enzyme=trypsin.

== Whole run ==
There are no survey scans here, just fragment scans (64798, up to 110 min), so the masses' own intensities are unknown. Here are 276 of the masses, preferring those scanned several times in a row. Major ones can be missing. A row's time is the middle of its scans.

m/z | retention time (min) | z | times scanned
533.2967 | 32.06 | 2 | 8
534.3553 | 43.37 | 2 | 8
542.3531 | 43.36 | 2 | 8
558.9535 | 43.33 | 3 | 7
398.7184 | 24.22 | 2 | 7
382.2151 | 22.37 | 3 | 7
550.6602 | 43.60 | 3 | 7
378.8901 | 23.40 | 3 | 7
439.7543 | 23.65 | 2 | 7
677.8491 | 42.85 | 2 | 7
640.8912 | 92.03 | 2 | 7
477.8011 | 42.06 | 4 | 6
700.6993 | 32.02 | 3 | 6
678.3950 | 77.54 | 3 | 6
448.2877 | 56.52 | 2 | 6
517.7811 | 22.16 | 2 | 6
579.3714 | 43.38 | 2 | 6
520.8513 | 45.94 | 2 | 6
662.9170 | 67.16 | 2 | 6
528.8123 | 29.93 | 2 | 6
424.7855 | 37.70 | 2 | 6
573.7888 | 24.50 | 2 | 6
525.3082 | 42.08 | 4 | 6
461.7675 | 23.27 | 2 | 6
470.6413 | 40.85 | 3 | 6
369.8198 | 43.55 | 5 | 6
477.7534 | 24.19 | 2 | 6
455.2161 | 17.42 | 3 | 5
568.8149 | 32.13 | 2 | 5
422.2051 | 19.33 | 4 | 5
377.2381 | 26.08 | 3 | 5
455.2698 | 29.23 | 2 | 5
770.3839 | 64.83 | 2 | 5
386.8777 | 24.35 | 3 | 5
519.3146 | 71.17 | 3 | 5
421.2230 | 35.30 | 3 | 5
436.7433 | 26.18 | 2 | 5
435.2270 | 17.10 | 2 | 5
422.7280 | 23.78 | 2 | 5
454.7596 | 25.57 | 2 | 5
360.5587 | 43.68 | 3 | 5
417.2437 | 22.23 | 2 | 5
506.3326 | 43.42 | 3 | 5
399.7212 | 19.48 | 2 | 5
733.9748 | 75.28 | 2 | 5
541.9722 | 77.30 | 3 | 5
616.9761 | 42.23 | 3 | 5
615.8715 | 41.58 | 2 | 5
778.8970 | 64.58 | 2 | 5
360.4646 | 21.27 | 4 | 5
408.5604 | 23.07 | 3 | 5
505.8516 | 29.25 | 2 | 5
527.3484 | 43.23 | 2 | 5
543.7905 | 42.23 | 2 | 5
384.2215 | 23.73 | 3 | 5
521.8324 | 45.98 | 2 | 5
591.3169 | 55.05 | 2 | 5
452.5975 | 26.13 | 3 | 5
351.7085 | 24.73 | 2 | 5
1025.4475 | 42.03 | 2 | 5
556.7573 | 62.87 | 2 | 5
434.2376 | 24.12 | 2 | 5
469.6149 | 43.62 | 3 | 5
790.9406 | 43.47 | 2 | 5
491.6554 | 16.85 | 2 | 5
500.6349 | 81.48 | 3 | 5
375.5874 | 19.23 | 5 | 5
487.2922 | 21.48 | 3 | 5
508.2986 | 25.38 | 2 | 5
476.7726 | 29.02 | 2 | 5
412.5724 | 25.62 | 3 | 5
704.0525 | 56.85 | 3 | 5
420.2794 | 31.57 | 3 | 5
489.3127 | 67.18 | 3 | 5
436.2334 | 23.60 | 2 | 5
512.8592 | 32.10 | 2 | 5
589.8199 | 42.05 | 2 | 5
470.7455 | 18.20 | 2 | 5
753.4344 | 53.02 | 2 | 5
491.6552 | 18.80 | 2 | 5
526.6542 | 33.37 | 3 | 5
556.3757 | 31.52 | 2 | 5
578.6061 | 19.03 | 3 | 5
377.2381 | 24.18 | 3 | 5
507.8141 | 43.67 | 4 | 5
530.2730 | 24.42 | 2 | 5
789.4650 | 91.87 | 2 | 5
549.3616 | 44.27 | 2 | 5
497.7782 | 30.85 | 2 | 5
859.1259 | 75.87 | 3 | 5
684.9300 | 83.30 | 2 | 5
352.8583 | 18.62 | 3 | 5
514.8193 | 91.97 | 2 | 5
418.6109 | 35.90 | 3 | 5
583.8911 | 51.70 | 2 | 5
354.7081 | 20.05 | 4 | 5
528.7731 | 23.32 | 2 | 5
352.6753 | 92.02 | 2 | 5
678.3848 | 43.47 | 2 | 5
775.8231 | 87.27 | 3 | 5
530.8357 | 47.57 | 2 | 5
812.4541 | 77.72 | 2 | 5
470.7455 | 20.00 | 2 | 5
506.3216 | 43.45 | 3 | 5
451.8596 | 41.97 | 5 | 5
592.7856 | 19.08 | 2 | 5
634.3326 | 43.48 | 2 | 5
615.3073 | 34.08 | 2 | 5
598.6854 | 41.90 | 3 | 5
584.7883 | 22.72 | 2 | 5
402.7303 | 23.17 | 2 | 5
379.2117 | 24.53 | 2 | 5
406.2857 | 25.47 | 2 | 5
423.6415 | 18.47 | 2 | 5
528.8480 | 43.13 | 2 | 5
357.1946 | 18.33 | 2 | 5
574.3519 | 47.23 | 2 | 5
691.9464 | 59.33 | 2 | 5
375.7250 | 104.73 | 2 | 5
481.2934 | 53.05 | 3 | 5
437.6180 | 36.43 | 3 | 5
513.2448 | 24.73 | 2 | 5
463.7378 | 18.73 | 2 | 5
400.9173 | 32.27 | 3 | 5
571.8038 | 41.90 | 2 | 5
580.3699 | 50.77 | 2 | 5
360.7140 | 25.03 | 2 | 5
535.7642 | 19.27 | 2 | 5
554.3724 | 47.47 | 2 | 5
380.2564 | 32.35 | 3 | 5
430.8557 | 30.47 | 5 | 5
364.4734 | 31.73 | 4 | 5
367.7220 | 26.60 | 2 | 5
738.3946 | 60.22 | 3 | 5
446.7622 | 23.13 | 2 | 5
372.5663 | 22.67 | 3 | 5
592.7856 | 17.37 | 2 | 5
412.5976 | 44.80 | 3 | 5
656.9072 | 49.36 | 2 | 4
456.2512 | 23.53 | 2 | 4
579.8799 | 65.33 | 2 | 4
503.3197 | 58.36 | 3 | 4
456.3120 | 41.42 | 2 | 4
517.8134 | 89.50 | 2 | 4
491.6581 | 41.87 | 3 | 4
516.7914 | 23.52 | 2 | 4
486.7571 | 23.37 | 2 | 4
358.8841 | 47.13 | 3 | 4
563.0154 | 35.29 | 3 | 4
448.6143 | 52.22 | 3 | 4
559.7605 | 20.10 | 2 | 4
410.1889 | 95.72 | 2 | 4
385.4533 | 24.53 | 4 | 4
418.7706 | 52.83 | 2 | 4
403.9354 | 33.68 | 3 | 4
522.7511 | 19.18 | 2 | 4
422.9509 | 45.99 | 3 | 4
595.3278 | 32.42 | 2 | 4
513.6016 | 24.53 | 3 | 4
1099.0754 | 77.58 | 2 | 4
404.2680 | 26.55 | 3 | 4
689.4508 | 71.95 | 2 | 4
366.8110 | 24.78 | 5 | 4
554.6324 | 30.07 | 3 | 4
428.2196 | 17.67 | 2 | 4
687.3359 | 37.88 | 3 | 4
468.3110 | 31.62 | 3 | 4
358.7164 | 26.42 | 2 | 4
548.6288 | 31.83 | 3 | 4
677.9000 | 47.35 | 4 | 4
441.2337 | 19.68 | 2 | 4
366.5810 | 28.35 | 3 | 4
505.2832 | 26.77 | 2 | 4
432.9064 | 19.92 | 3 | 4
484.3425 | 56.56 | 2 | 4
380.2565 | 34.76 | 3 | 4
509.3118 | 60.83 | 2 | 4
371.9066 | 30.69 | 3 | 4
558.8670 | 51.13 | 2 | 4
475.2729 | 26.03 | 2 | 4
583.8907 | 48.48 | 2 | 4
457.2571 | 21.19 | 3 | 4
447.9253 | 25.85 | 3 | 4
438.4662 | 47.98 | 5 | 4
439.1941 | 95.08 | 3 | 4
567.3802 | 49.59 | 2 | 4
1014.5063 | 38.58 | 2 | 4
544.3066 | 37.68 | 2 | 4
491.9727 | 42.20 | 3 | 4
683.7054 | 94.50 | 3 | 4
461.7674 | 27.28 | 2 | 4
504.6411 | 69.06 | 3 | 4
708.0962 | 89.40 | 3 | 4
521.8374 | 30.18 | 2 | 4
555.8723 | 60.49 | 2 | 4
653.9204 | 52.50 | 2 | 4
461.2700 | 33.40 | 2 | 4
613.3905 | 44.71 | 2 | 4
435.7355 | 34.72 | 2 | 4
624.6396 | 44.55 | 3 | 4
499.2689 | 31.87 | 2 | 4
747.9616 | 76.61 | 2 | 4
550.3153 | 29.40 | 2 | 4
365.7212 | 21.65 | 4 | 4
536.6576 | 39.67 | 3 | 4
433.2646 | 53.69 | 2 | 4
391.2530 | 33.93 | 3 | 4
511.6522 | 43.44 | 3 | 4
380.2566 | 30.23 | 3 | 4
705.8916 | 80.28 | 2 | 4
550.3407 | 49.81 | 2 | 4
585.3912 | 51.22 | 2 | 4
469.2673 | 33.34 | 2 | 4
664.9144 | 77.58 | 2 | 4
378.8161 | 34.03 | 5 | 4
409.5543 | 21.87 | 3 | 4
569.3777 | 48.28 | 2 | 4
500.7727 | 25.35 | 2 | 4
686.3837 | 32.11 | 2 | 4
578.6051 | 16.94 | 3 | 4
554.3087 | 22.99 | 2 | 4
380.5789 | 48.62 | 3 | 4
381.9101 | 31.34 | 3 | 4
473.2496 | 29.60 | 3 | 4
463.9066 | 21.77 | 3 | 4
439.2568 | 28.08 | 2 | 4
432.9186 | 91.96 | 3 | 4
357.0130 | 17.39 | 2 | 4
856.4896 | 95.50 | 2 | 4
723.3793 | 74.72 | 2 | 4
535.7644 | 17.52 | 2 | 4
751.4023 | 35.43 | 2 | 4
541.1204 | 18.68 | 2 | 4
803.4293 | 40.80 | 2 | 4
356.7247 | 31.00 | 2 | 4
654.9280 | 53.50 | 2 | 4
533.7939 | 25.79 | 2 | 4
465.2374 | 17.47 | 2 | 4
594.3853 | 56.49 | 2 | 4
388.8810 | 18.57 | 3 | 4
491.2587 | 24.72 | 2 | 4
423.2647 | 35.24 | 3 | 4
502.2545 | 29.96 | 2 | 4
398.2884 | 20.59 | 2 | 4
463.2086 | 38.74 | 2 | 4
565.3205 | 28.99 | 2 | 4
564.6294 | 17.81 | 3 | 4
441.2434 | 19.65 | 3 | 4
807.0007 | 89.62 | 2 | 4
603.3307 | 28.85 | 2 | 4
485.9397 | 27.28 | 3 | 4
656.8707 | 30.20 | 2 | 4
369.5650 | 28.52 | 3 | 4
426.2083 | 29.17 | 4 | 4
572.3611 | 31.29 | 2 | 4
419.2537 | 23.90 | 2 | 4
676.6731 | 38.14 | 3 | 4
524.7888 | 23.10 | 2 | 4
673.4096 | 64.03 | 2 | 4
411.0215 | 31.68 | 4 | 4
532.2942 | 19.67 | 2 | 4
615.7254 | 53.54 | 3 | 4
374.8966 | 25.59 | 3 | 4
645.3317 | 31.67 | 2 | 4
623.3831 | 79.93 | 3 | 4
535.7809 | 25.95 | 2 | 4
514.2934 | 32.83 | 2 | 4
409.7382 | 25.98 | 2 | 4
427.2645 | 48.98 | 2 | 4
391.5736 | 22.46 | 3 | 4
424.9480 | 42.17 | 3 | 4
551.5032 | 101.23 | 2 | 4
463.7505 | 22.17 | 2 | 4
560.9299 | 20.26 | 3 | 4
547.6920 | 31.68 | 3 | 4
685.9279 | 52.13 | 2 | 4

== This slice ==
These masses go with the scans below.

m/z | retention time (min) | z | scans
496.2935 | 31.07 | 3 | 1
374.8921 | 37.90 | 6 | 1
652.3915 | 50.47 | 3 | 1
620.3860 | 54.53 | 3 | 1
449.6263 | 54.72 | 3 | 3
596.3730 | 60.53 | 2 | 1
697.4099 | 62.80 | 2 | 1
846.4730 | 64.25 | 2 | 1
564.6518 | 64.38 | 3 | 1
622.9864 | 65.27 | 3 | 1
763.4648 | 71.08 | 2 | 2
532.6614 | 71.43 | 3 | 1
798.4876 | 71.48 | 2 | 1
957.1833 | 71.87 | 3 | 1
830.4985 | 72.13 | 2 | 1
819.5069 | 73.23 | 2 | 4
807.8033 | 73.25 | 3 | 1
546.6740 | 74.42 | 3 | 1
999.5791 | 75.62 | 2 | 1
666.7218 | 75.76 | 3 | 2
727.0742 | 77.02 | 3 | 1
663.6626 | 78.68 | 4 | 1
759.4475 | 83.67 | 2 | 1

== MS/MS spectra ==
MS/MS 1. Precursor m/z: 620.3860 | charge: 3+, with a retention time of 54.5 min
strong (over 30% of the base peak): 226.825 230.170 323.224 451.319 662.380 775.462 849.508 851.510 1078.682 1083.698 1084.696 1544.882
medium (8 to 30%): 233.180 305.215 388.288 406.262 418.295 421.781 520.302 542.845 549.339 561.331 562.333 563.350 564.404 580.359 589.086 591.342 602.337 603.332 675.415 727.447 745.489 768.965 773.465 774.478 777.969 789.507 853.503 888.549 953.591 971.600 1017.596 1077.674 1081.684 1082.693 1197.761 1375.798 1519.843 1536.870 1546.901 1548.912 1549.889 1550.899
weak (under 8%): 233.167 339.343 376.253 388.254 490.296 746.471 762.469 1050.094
Match: no confident match

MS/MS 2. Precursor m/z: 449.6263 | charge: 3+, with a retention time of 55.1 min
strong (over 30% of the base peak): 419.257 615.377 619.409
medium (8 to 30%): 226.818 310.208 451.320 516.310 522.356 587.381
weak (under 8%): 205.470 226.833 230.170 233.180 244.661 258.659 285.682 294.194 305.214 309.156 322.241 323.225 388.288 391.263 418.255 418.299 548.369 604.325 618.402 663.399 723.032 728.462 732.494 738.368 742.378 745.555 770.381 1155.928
Match: [TMTpro]-NPVIPAK[TMTpro], high, 99%
Peak identities: tag ion (305.214) | y3++ (310.208) | a1+ (391.263) | b1+ (419.257) | y1+ (451.320) | b2+ (516.310) | y2+ (522.356) | a3+ (587.381) | b3+ (615.377) | y3+ (619.409) | b4+ (728.462) | y4+ (732.494)

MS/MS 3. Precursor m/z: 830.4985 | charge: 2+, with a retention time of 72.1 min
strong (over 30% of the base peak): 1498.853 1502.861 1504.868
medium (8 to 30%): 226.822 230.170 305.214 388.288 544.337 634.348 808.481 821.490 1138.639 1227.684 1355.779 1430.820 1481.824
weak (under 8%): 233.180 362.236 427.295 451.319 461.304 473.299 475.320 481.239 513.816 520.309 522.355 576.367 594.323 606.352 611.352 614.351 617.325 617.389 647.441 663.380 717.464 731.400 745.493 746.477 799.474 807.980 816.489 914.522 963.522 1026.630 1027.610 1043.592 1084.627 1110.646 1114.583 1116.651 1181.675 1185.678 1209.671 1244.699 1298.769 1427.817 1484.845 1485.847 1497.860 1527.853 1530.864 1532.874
Match: [TMTpro]-GLTGLGLAEAK[TMTpro] with a sodium ion in place of a proton (+21.982 Da) (unlocalised), low, 40%; none of these, low, 60%
Peak identities: tag ion (305.214) | b1+ (362.236) | y1+ (451.319) | b2+ (475.320) | y2+ (522.355) | b3+ (576.367) | b5+ (746.477) | parent-H2O++ (821.490) | y6+ (914.522) | y7+ (1027.610) | y8+ (1084.627) | a9+ (1110.646) | b9+ (1138.639) | a10+ (1181.675) | y9+ (1185.678) | b10+ (1209.671) | y10+ (1298.769)

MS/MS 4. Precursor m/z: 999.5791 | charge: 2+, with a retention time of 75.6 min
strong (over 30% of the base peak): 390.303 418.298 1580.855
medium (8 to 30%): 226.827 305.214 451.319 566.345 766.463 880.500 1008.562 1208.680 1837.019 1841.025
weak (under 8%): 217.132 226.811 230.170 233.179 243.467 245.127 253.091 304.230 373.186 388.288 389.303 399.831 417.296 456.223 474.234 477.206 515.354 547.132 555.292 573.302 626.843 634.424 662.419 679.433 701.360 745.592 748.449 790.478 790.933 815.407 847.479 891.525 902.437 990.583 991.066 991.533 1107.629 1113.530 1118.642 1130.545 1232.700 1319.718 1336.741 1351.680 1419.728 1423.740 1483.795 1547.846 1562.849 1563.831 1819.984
Match: [TMTpro]-IPFQTVQNSIDK[TMTpro], high, 99%
Peak identities: int. PF-CO (217.132) | int. PF (245.127) | tag ion (305.214) | int. PFQ (373.186) | a1+ (390.303) | b1+ (418.298) | y1+ (451.319) | int. PFQT (474.234) | b2+ (515.354) | y2+ (566.345) | int. PFQTV (573.302) | a3+ (634.424) | b3+ (662.419) | y3+ (679.433) | int. PFQTVQ (701.360) | y4-H2O+ (748.449) | y4+ (766.463) | b4+ (790.478) | y11++ (790.933) | y5+ (880.500) | b5+ (891.525) | b6+ (990.583) | parent-NH3++ (991.066) | y6-NH3+ (991.533) | y6+ (1008.562) | y7+ (1107.629) | b7+ (1118.642) | y8+ (1208.680) | b8+ (1232.700) | b9+ (1319.718) | y9+ (1336.741) | y10+ (1483.795) | b11+ (1547.846) | y11-H2O+ (1562.849) | y11-NH3+ (1563.831) | y11+ (1580.855)

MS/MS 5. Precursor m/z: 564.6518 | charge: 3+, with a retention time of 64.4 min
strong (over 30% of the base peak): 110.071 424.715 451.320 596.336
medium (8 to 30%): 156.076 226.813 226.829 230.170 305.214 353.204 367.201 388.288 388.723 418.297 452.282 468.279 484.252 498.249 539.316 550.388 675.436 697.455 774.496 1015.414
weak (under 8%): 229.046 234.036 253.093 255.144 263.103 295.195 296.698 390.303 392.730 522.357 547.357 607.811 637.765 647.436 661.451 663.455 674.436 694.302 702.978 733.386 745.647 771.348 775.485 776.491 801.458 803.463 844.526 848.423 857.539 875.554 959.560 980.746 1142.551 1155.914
Match: [TMTpro]-YAGHDFFVK[TMTpro], high, 99%
Peak identities: imm(H) (110.071) | int. HD (253.093) | int. DF (263.103) | tag ion (305.214) | b4++ (367.201) | b5++ (424.715) | y1+ (451.320) | b1+ (468.279) | b6++ (498.249) | b2+ (539.316) | y2+ (550.388) | b3+ (596.336) | y3+ (697.455) | y4+ (844.526) | b5+ (848.423) | y5+ (959.560) | b7+ (1142.551)

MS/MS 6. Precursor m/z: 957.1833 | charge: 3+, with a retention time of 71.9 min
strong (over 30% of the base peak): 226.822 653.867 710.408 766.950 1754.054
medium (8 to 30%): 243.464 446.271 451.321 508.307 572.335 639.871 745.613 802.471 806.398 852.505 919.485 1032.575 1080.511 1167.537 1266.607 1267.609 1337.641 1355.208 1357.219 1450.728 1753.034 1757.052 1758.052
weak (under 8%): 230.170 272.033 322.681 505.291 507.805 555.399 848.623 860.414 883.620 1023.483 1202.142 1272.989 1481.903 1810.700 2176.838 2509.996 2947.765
Match: [TMTpro]-YK[TMTpro]DQYILAVSGYNANDSAIR, high, 99%
Peak identities: y4+ (446.271) | b3++ (508.307) | b4++ (572.335) | b5++ (653.867) | b6++ (710.408) | b7++ (766.950) | b8++ (802.471) | y8+ (860.414) | y9+ (1023.483) | y10+ (1080.511) | y11+ (1167.537) | y12+ (1266.607) | y12+ 13C (1267.609) | y13+ (1337.641) | y14+ (1450.728)

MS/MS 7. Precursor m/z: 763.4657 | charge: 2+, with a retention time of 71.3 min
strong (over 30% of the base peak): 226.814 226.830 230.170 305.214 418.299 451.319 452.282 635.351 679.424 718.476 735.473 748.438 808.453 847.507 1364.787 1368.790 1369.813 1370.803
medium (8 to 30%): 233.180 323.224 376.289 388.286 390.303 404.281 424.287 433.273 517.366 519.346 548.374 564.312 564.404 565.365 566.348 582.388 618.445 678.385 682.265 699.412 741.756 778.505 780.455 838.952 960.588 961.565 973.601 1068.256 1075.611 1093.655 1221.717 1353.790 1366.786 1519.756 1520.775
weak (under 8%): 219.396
Match: [TMTpro]-QMAIVLDK[TMTpro], high, 99%
Peak identities: tag ion (305.214) | b1+ (433.273) | y1+ (451.319) | b2+ (564.312) | y2+ (566.348) | b3+ (635.351) | y3+ (679.424) | b4+ (748.438) | y4+ (778.505) | b5+ (847.507) | b6+ (960.588) | b7+ (1075.611) | y7+ (1093.655)

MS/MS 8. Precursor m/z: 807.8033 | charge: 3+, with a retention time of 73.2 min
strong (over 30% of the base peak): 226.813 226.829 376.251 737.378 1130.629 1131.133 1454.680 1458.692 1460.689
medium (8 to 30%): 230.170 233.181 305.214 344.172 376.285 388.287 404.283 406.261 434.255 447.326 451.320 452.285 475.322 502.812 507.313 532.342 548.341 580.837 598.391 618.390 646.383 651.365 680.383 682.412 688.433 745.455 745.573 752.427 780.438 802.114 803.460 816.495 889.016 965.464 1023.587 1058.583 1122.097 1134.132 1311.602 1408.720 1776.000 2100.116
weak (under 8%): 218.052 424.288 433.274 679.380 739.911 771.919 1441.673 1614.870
Match: [TMTpro]-AVGNPSLDK[TMTpro]DAFFK[TMTpro], high, 99%
Peak identities: tag ion (305.214) | b1+ (376.251) | a2+ (447.326) | y1+ (451.320) | b2+ (475.322) | b3+ (532.342) | y2+ (598.391) | a4+ (618.390) | b4+ (646.383) | y6++ (682.412) | y3+ (745.455) | b10++ (803.460) | y4+ (816.495) | y13++ (1023.587) | b8+ (1058.583) | y10+ (1776.000)

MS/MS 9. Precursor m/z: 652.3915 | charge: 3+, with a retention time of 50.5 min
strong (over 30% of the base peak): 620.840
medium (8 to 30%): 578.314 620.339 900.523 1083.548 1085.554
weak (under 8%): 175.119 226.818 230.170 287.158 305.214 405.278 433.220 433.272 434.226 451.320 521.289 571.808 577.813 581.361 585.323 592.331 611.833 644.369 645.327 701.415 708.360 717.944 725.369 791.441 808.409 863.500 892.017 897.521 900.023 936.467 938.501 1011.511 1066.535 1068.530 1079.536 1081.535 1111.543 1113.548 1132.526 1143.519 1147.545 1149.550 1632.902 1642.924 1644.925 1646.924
Match: [TMTpro]-TDK[TMTpro]TSLSYK[TMTpro], fairly high, 90%
Peak identities: tag ion (305.214) | y1+ (451.320) | b2+ (521.289) | y3+ (701.415) | y7++ (717.944)

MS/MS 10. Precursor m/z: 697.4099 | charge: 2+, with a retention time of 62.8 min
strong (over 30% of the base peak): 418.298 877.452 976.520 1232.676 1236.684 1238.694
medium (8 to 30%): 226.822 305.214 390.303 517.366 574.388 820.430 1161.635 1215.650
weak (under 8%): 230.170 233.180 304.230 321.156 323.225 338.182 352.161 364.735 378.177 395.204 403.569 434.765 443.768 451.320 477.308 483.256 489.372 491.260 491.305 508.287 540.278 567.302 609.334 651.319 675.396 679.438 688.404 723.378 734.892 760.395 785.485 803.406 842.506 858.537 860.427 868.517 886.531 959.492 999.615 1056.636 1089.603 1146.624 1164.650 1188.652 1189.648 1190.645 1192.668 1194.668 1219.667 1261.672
Match: [TMTpro]-LVGPGGTLGYR, high, 99%
Peak identities: tag ion (305.214) | y2-NH3+ (321.156) | y2+ (338.182) | y3-NH3+ (378.177) | a1+ (390.303) | y3+ (395.204) | b1+ (418.298) | int. PGGTLG (483.256) | a2+ (489.372) | y4-NH3+ (491.260) | y4+ (508.287) | b2+ (517.366) | b3+ (574.388) | y5+ (609.334) | parent-H2O++ (688.404) | y7+ (723.378) | b6+ (785.485) | y8-NH3+ (803.406) | y8+ (820.430) | a7+ (858.537) | y9-NH3+ (860.427) | b7-H2O+ (868.517) | y9+ (877.452) | b7+ (886.531) | y10-NH3+ (959.492) | y10+ (976.520) | b8+ (999.615) | b9+ (1056.636)

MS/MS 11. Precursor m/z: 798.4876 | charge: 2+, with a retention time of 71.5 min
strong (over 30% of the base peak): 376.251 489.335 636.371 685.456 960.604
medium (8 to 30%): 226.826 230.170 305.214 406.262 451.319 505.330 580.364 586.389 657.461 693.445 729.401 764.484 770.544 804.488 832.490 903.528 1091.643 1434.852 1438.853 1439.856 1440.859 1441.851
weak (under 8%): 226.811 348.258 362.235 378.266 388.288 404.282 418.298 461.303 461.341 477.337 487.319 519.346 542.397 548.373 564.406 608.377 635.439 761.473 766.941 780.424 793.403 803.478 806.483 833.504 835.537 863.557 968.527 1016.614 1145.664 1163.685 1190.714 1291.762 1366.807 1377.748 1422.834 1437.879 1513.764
Match: [TMTpro]-TVMPVALEK[TMTpro], high, 99%
Peak identities: tag ion (305.214) | a1+ (378.266) | b1+ (406.262) | y1+ (451.319) | a2+ (477.337) | b2-H2O+ (487.319) | b2+ (505.330) | y2+ (580.364) | a3+ (608.377) | b3+ (636.371) | y3+ (693.445) | y4+ (764.484) | b5+ (832.490) | y5+ (863.557) | b6+ (903.528) | y6+ (960.604) | b7+ (1016.614) | y7+ (1091.643) | b8+ (1145.664) | y8+ (1190.714)

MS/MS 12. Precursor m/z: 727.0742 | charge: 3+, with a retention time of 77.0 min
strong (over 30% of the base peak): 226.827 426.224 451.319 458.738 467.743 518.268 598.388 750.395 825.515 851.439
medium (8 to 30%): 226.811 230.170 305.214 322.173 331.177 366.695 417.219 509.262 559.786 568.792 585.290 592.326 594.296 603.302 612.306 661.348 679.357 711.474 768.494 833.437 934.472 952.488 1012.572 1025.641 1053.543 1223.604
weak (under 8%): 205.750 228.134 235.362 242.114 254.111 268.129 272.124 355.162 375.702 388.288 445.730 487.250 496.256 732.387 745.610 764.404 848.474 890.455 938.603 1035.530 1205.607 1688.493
Match: [TMTpro]-DATSATTTTSLGGLFK[TMTpro], high, 99%
Peak identities: int. LGG (228.134) | tag ion (305.214) | y1+ (451.319) | b3+ (592.326) | y2+ (598.388) | b4-H2O+ (661.348) | b4+ (679.357) | y3+ (711.474) | b5-H2O+ (732.387) | b5+ (750.395) | y4+ (768.494) | y5+ (825.515) | b6-H2O+ (833.437) | b6+ (851.439) | b7-H2O+ (934.472) | y6+ (938.603) | b7+ (952.488) | y7+ (1025.641) | b8-H2O+ (1035.530) | b8+ (1053.543) | b10-H2O+ (1223.604)

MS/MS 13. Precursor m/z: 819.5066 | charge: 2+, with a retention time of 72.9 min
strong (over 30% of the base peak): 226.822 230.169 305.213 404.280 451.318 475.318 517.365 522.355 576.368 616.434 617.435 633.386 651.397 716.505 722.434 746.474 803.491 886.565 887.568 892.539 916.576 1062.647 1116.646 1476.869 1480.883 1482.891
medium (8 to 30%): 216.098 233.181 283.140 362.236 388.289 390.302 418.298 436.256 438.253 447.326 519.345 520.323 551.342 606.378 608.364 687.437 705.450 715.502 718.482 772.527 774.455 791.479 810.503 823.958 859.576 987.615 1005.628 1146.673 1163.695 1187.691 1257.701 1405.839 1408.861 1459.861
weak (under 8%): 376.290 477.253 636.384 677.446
Match: [TMTpro]-GLTGLGLAEAK[TMTpro], high, 99%
Peak identities: tag ion (305.213) | b1+ (362.236) | a2+ (447.326) | y1+ (451.318) | b2+ (475.318) | y2+ (522.355) | b3+ (576.368) | b4+ (633.386) | y3+ (651.397) | y4+ (722.434) | b5+ (746.474) | b6+ (803.491) | parent-H2O++ (810.503) | y6+ (892.539) | b7+ (916.576) | b8+ (987.615) | y7+ (1005.628) | y8+ (1062.647) | b9+ (1116.646) | y9-NH3+ (1146.673) | y9+ (1163.695) | b10+ (1187.691)

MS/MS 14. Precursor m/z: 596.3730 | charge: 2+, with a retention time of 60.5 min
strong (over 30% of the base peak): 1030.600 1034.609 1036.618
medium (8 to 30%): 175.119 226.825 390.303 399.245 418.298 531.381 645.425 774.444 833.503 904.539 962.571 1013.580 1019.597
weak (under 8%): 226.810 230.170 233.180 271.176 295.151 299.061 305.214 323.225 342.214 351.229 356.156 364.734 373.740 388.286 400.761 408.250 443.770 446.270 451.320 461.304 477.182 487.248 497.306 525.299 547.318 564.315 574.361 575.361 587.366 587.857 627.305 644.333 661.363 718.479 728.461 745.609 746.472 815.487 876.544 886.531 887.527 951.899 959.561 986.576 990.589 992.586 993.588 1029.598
Match: [TMTpro]-ILNTSAIR, medium, 75%; [TMTpro]-IINTSALR, very low, 25%
Peak identities, taking the likeliest candidate: y1+ (175.119) | y2-NH3+ (271.176) | tag ion (305.214) | y3-NH3+ (342.214) | a1+ (390.303) | b1+ (418.298) | y4+ (446.270) | b2+ (531.381) | y5+ (547.318) | parent-H2O++ (587.366) | parent-NH3++ (587.857) | y6-NH3+ (644.333) | b3+ (645.425) | y6+ (661.363) | a4+ (718.479) | b4-H2O+ (728.461) | b4+ (746.472) | y7+ (774.444) | b5-H2O+ (815.487) | b5+ (833.503) | a6+ (876.544) | b6-H2O+ (886.531) | b6+ (904.539)

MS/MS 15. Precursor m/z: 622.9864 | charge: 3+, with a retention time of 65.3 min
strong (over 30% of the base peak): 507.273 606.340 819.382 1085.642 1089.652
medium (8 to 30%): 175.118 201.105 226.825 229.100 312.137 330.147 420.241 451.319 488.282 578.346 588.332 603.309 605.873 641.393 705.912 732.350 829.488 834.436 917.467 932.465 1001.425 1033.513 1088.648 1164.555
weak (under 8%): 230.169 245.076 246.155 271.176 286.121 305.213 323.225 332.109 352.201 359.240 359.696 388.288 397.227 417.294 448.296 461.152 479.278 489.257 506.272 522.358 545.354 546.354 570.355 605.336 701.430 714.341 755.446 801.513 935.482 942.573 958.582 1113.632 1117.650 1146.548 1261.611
Match: [TMTpro]-DSVPMTLSEDEIAR, high, 99%
Peak identities: y1+ (175.118) | int. PM-CO (201.105) | int. PM (229.100) | int. ED (245.076) | y2+ (246.155) | tag ion (305.213) | int. PMT-H2O (312.137) | int. PMT (330.147) | int. SED (332.109) | y3+ (359.240) | b1+ (420.241) | int. SEDE (461.152) | a2+ (479.278) | y4+ (488.282) | b2-H2O+ (489.257) | b2+ (507.273) | a3+ (578.346) | b3-H2O+ (588.332) | y5+ (603.309) | b3+ (606.340) | y6-H2O+ (714.341) | y6+ (732.350) | y7+ (819.382) | b5+ (834.436) | b6-H2O+ (917.467) | y8+ (932.465) | b6+ (935.482) | y9+ (1033.513) | y10-H2O+ (1146.548) | y10+ (1164.555) | y11+ (1261.611)

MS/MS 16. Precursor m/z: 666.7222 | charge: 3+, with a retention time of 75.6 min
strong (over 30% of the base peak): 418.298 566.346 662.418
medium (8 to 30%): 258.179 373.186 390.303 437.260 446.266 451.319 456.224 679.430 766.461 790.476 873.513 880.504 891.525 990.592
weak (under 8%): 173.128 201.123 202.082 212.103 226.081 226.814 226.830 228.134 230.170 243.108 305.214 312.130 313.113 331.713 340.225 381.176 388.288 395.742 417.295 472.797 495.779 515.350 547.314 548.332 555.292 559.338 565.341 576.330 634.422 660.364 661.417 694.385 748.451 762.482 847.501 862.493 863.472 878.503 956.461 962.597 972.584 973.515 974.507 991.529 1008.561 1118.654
The same neutral mass as scan 4, in a different charge state and at about the same time. Shared peaks include scan 4's b6+, b7+, y1+, y2+, y3+, y4+, y5+ and y6+.
Match: [TMTpro]-IPFQTVQNSIDK[TMTpro], high, 99%
Peak identities: int. TV-CO (173.128) | int. TV (201.123) | int. NS (202.082) | int. VQ (228.134) | int. QN (243.108) | tag ion (305.214) | int. PFQ (373.186) | a1+ (390.303) | b1+ (418.298) | y1+ (451.319) | y6-H2O++ (495.779) | b2+ (515.350) | y2-H2O+ (548.332) | y2+ (566.346) | a3+ (634.422) | y9-NH3++ (660.364) | y3-H2O+ (661.417) | b3+ (662.418) | y3+ (679.430) | y4-H2O+ (748.451) | a4+ (762.482) | y4+ (766.461) | b4+ (790.476) | y5-H2O+ (862.493) | y5-NH3+ (863.472) | b5-H2O+ (873.513) | y5+ (880.504) | b5+ (891.525) | a6+ (962.597) | b6-H2O+ (972.584) | b6+ (990.592) | y6-NH3+ (991.529) | y6+ (1008.561) | b7+ (1118.654)

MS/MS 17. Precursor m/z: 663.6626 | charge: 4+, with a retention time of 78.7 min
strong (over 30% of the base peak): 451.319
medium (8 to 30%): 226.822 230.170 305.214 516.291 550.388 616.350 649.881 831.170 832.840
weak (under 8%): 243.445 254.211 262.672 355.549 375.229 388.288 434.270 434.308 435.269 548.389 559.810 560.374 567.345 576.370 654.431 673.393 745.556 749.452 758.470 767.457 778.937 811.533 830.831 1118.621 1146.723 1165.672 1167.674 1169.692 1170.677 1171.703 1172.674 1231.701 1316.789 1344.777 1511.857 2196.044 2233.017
Match: [TMTpro]-VRENLDSLIPDK[TMTpro]LVK[TMTpro], high, 99%
Peak identities: tag ion (305.214) | y1+ (451.319) | b6++ (516.291) | y4++ (548.389) | y2+ (550.388) | b7++ (559.810) | b8++ (616.350) | y6++ (654.431) | int. IPDK[TMTpro] (758.470) | b11++ (778.937) | b7+ (1118.621) | b8+ (1231.701) | a9+ (1316.789) | b9+ (1344.777)

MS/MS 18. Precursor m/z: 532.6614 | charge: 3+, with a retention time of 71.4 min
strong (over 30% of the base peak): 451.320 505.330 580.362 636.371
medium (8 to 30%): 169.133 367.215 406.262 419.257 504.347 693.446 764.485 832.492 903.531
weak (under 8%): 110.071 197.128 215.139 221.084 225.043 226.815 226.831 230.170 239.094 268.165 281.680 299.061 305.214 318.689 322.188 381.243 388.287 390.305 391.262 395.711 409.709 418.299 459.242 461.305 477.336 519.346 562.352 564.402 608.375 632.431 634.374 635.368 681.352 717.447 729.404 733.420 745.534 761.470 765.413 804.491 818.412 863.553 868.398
Same neutral mass as scan 11, at another charge and at about the same time. The peaks in common include that scan's b3+, b5+, b6+, y1+, y2+, y3+, y4+ and y5+.
Match: [TMTpro]-TVMPVALEK[TMTpro], high, 99%
Peak identities: int. PV-CO (169.133) | int. PV (197.128) | int. PVA (268.165) | y2-H2O++ (281.680) | tag ion (305.214) | b1+ (406.262) | y1+ (451.320) | a2+ (477.336) | b2+ (505.330) | y2-H2O+ (562.352) | y2+ (580.362) | a3+ (608.375) | b3+ (636.371) | y3+ (693.446) | b4+ (733.420) | y4+ (764.485) | b5+ (832.492) | y5+ (863.553) | b6+ (903.531)

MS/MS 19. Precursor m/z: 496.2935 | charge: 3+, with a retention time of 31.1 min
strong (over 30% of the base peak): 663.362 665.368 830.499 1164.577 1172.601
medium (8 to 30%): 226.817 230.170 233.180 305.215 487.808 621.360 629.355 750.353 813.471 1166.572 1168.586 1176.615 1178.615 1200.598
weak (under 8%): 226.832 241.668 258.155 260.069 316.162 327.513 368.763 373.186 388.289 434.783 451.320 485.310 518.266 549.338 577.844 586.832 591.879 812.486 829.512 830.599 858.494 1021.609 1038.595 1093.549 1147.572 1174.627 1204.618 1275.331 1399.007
Match: [TMTpro]-K[TMTpro]MTQGSAR, fairly high, 90%
Peak identities: tag ion (305.215) | y3-NH3+ (316.162) | y4-NH3+ (373.186) | b2++ (434.783) | b3++ (485.310) | y5+ (518.266) | b4++ (549.338) | b5++ (577.844) | b6++ (621.360) | y7+ (750.353)

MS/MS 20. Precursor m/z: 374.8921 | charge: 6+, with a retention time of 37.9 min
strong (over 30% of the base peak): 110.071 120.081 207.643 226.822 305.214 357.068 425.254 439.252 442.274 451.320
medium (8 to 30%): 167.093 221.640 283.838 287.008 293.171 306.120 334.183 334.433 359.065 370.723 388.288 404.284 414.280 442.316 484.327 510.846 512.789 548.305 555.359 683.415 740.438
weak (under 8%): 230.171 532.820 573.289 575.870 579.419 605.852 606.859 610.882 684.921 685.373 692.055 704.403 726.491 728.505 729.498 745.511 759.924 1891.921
Match: [TMTpro]-HLQGHFAEHK[TMTpro]K[TMTpro], high, 99%
Peak identities: imm(H) (110.071) | imm(F) (120.081) | b1++ (221.640) | b5+++ (293.171) | tag ion (305.214) | b4++ (370.723) | a1+ (414.280) | b5++ (439.252) | b1+ (442.274) | y2++ (442.316) | y1+ (451.320) | y3++ (510.846) | b6++ (512.789) | b7++ (548.305) | b2+ (555.359) | y5++ (610.882) | b3+ (683.415) | b4+ (740.438)

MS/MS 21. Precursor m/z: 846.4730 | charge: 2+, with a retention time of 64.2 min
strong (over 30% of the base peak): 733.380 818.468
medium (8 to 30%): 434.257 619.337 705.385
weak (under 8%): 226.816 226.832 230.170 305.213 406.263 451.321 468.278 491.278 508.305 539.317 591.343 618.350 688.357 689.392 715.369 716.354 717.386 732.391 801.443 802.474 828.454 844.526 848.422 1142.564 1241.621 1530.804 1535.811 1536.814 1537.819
The same neutral mass as scan 5, in a different charge state and at about the same time. Recurring here: scan 5's b1+, b2+, b5+, b7+, y1+ and y4+.
Match: [TMTpro]-YAGHDFFVK[TMTpro], fairly high, 90%
Peak identities: tag ion (305.213) | y1+ (451.321) | b1+ (468.278) | b2+ (539.317) | y4+ (844.526) | b5+ (848.422) | b7+ (1142.564) | b8+ (1241.621)

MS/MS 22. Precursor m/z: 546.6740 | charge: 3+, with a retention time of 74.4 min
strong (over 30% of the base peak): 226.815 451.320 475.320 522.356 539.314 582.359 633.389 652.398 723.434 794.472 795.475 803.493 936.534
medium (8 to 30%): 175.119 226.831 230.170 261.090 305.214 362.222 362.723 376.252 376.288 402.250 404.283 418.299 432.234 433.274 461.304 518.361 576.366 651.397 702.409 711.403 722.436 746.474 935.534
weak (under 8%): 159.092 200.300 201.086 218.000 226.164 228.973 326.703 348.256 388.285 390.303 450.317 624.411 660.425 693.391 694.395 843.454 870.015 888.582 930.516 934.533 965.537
Same neutral mass as scan 13, at another charge. Recurring here: that scan's b3+, b4+, b5+, b6+, y1+, y2+, y3+ and y4+.
Match: [TMTpro]-GLTGLGLAEAK[TMTpro], high, 98%
Peak identities: y1++ (226.164) | tag ion (305.214) | y1+ (451.320) | b2+ (475.320) | y2+ (522.356) | b3+ (576.366) | b4+ (633.389) | y3+ (651.397) | y4+ (722.436) | b5+ (746.474) | b6+ (803.493)

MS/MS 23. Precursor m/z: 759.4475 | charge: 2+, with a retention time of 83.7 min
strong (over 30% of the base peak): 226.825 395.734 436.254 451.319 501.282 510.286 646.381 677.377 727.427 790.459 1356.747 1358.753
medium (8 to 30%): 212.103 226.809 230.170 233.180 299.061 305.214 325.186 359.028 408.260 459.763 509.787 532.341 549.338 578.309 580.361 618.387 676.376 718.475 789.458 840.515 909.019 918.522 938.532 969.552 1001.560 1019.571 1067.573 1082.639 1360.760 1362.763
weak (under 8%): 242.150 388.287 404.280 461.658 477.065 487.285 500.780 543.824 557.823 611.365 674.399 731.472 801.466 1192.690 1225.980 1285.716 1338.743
Match: [TMTpro]-MIEIFEK[TMTpro], medium, 65%; [TMTpro]-MIELFEK[TMTpro], very low, 35%
Peak identities, taking the likeliest candidate: tag ion (305.214) | a1+ (408.260) | b1+ (436.254) | y1+ (451.319) | b2+ (549.338) | y2+ (580.361) | y3+ (727.427) | y4+ (840.515) | b5+ (938.532) | y5+ (969.552) | b6+ (1067.573) | y6+ (1082.639)

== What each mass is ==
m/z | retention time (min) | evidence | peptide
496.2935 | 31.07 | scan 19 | [TMTpro]-K[TMTpro]MTQGSAR
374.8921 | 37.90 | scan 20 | [TMTpro]-HLQGHFAEHK[TMTpro]K[TMTpro]
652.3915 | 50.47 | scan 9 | [TMTpro]-TDK[TMTpro]TSLSYK[TMTpro]
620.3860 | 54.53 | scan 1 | no label
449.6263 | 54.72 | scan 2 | [TMTpro]-NPVIPAK[TMTpro]
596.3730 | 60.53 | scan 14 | [TMTpro]-ILNTSAIR (I or L uncertain)
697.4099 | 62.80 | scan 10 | [TMTpro]-LVGPGGTLGYR
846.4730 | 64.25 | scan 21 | [TMTpro]-YAGHDFFVK[TMTpro]
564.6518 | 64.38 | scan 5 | [TMTpro]-YAGHDFFVK[TMTpro]
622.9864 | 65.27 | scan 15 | [TMTpro]-DSVPMTLSEDEIAR
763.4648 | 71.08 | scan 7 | [TMTpro]-QMAIVLDK[TMTpro]
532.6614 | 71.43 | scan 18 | [TMTpro]-TVMPVALEK[TMTpro]
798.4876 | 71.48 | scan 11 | [TMTpro]-TVMPVALEK[TMTpro]
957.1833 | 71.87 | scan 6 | [TMTpro]-YK[TMTpro]DQYILAVSGYNANDSAIR
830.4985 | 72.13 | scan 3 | [TMTpro]-GLTGLGLAEAK[TMTpro] with a sodium ion in place of a proton (+21.982 Da); the site is not settled (only a guess)
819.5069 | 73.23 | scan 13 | [TMTpro]-GLTGLGLAEAK[TMTpro]
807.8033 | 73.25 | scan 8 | [TMTpro]-AVGNPSLDK[TMTpro]DAFFK[TMTpro]
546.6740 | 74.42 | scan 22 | [TMTpro]-GLTGLGLAEAK[TMTpro]
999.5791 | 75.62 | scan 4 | [TMTpro]-IPFQTVQNSIDK[TMTpro]
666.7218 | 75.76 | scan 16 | [TMTpro]-IPFQTVQNSIDK[TMTpro]
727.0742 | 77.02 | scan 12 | [TMTpro]-DATSATTTTSLGGLFK[TMTpro]
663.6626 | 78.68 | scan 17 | [TMTpro]-VRENLDSLIPDK[TMTpro]LVK[TMTpro]
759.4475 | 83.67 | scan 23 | [TMTpro]-MIEIFEK[TMTpro] (I or L uncertain)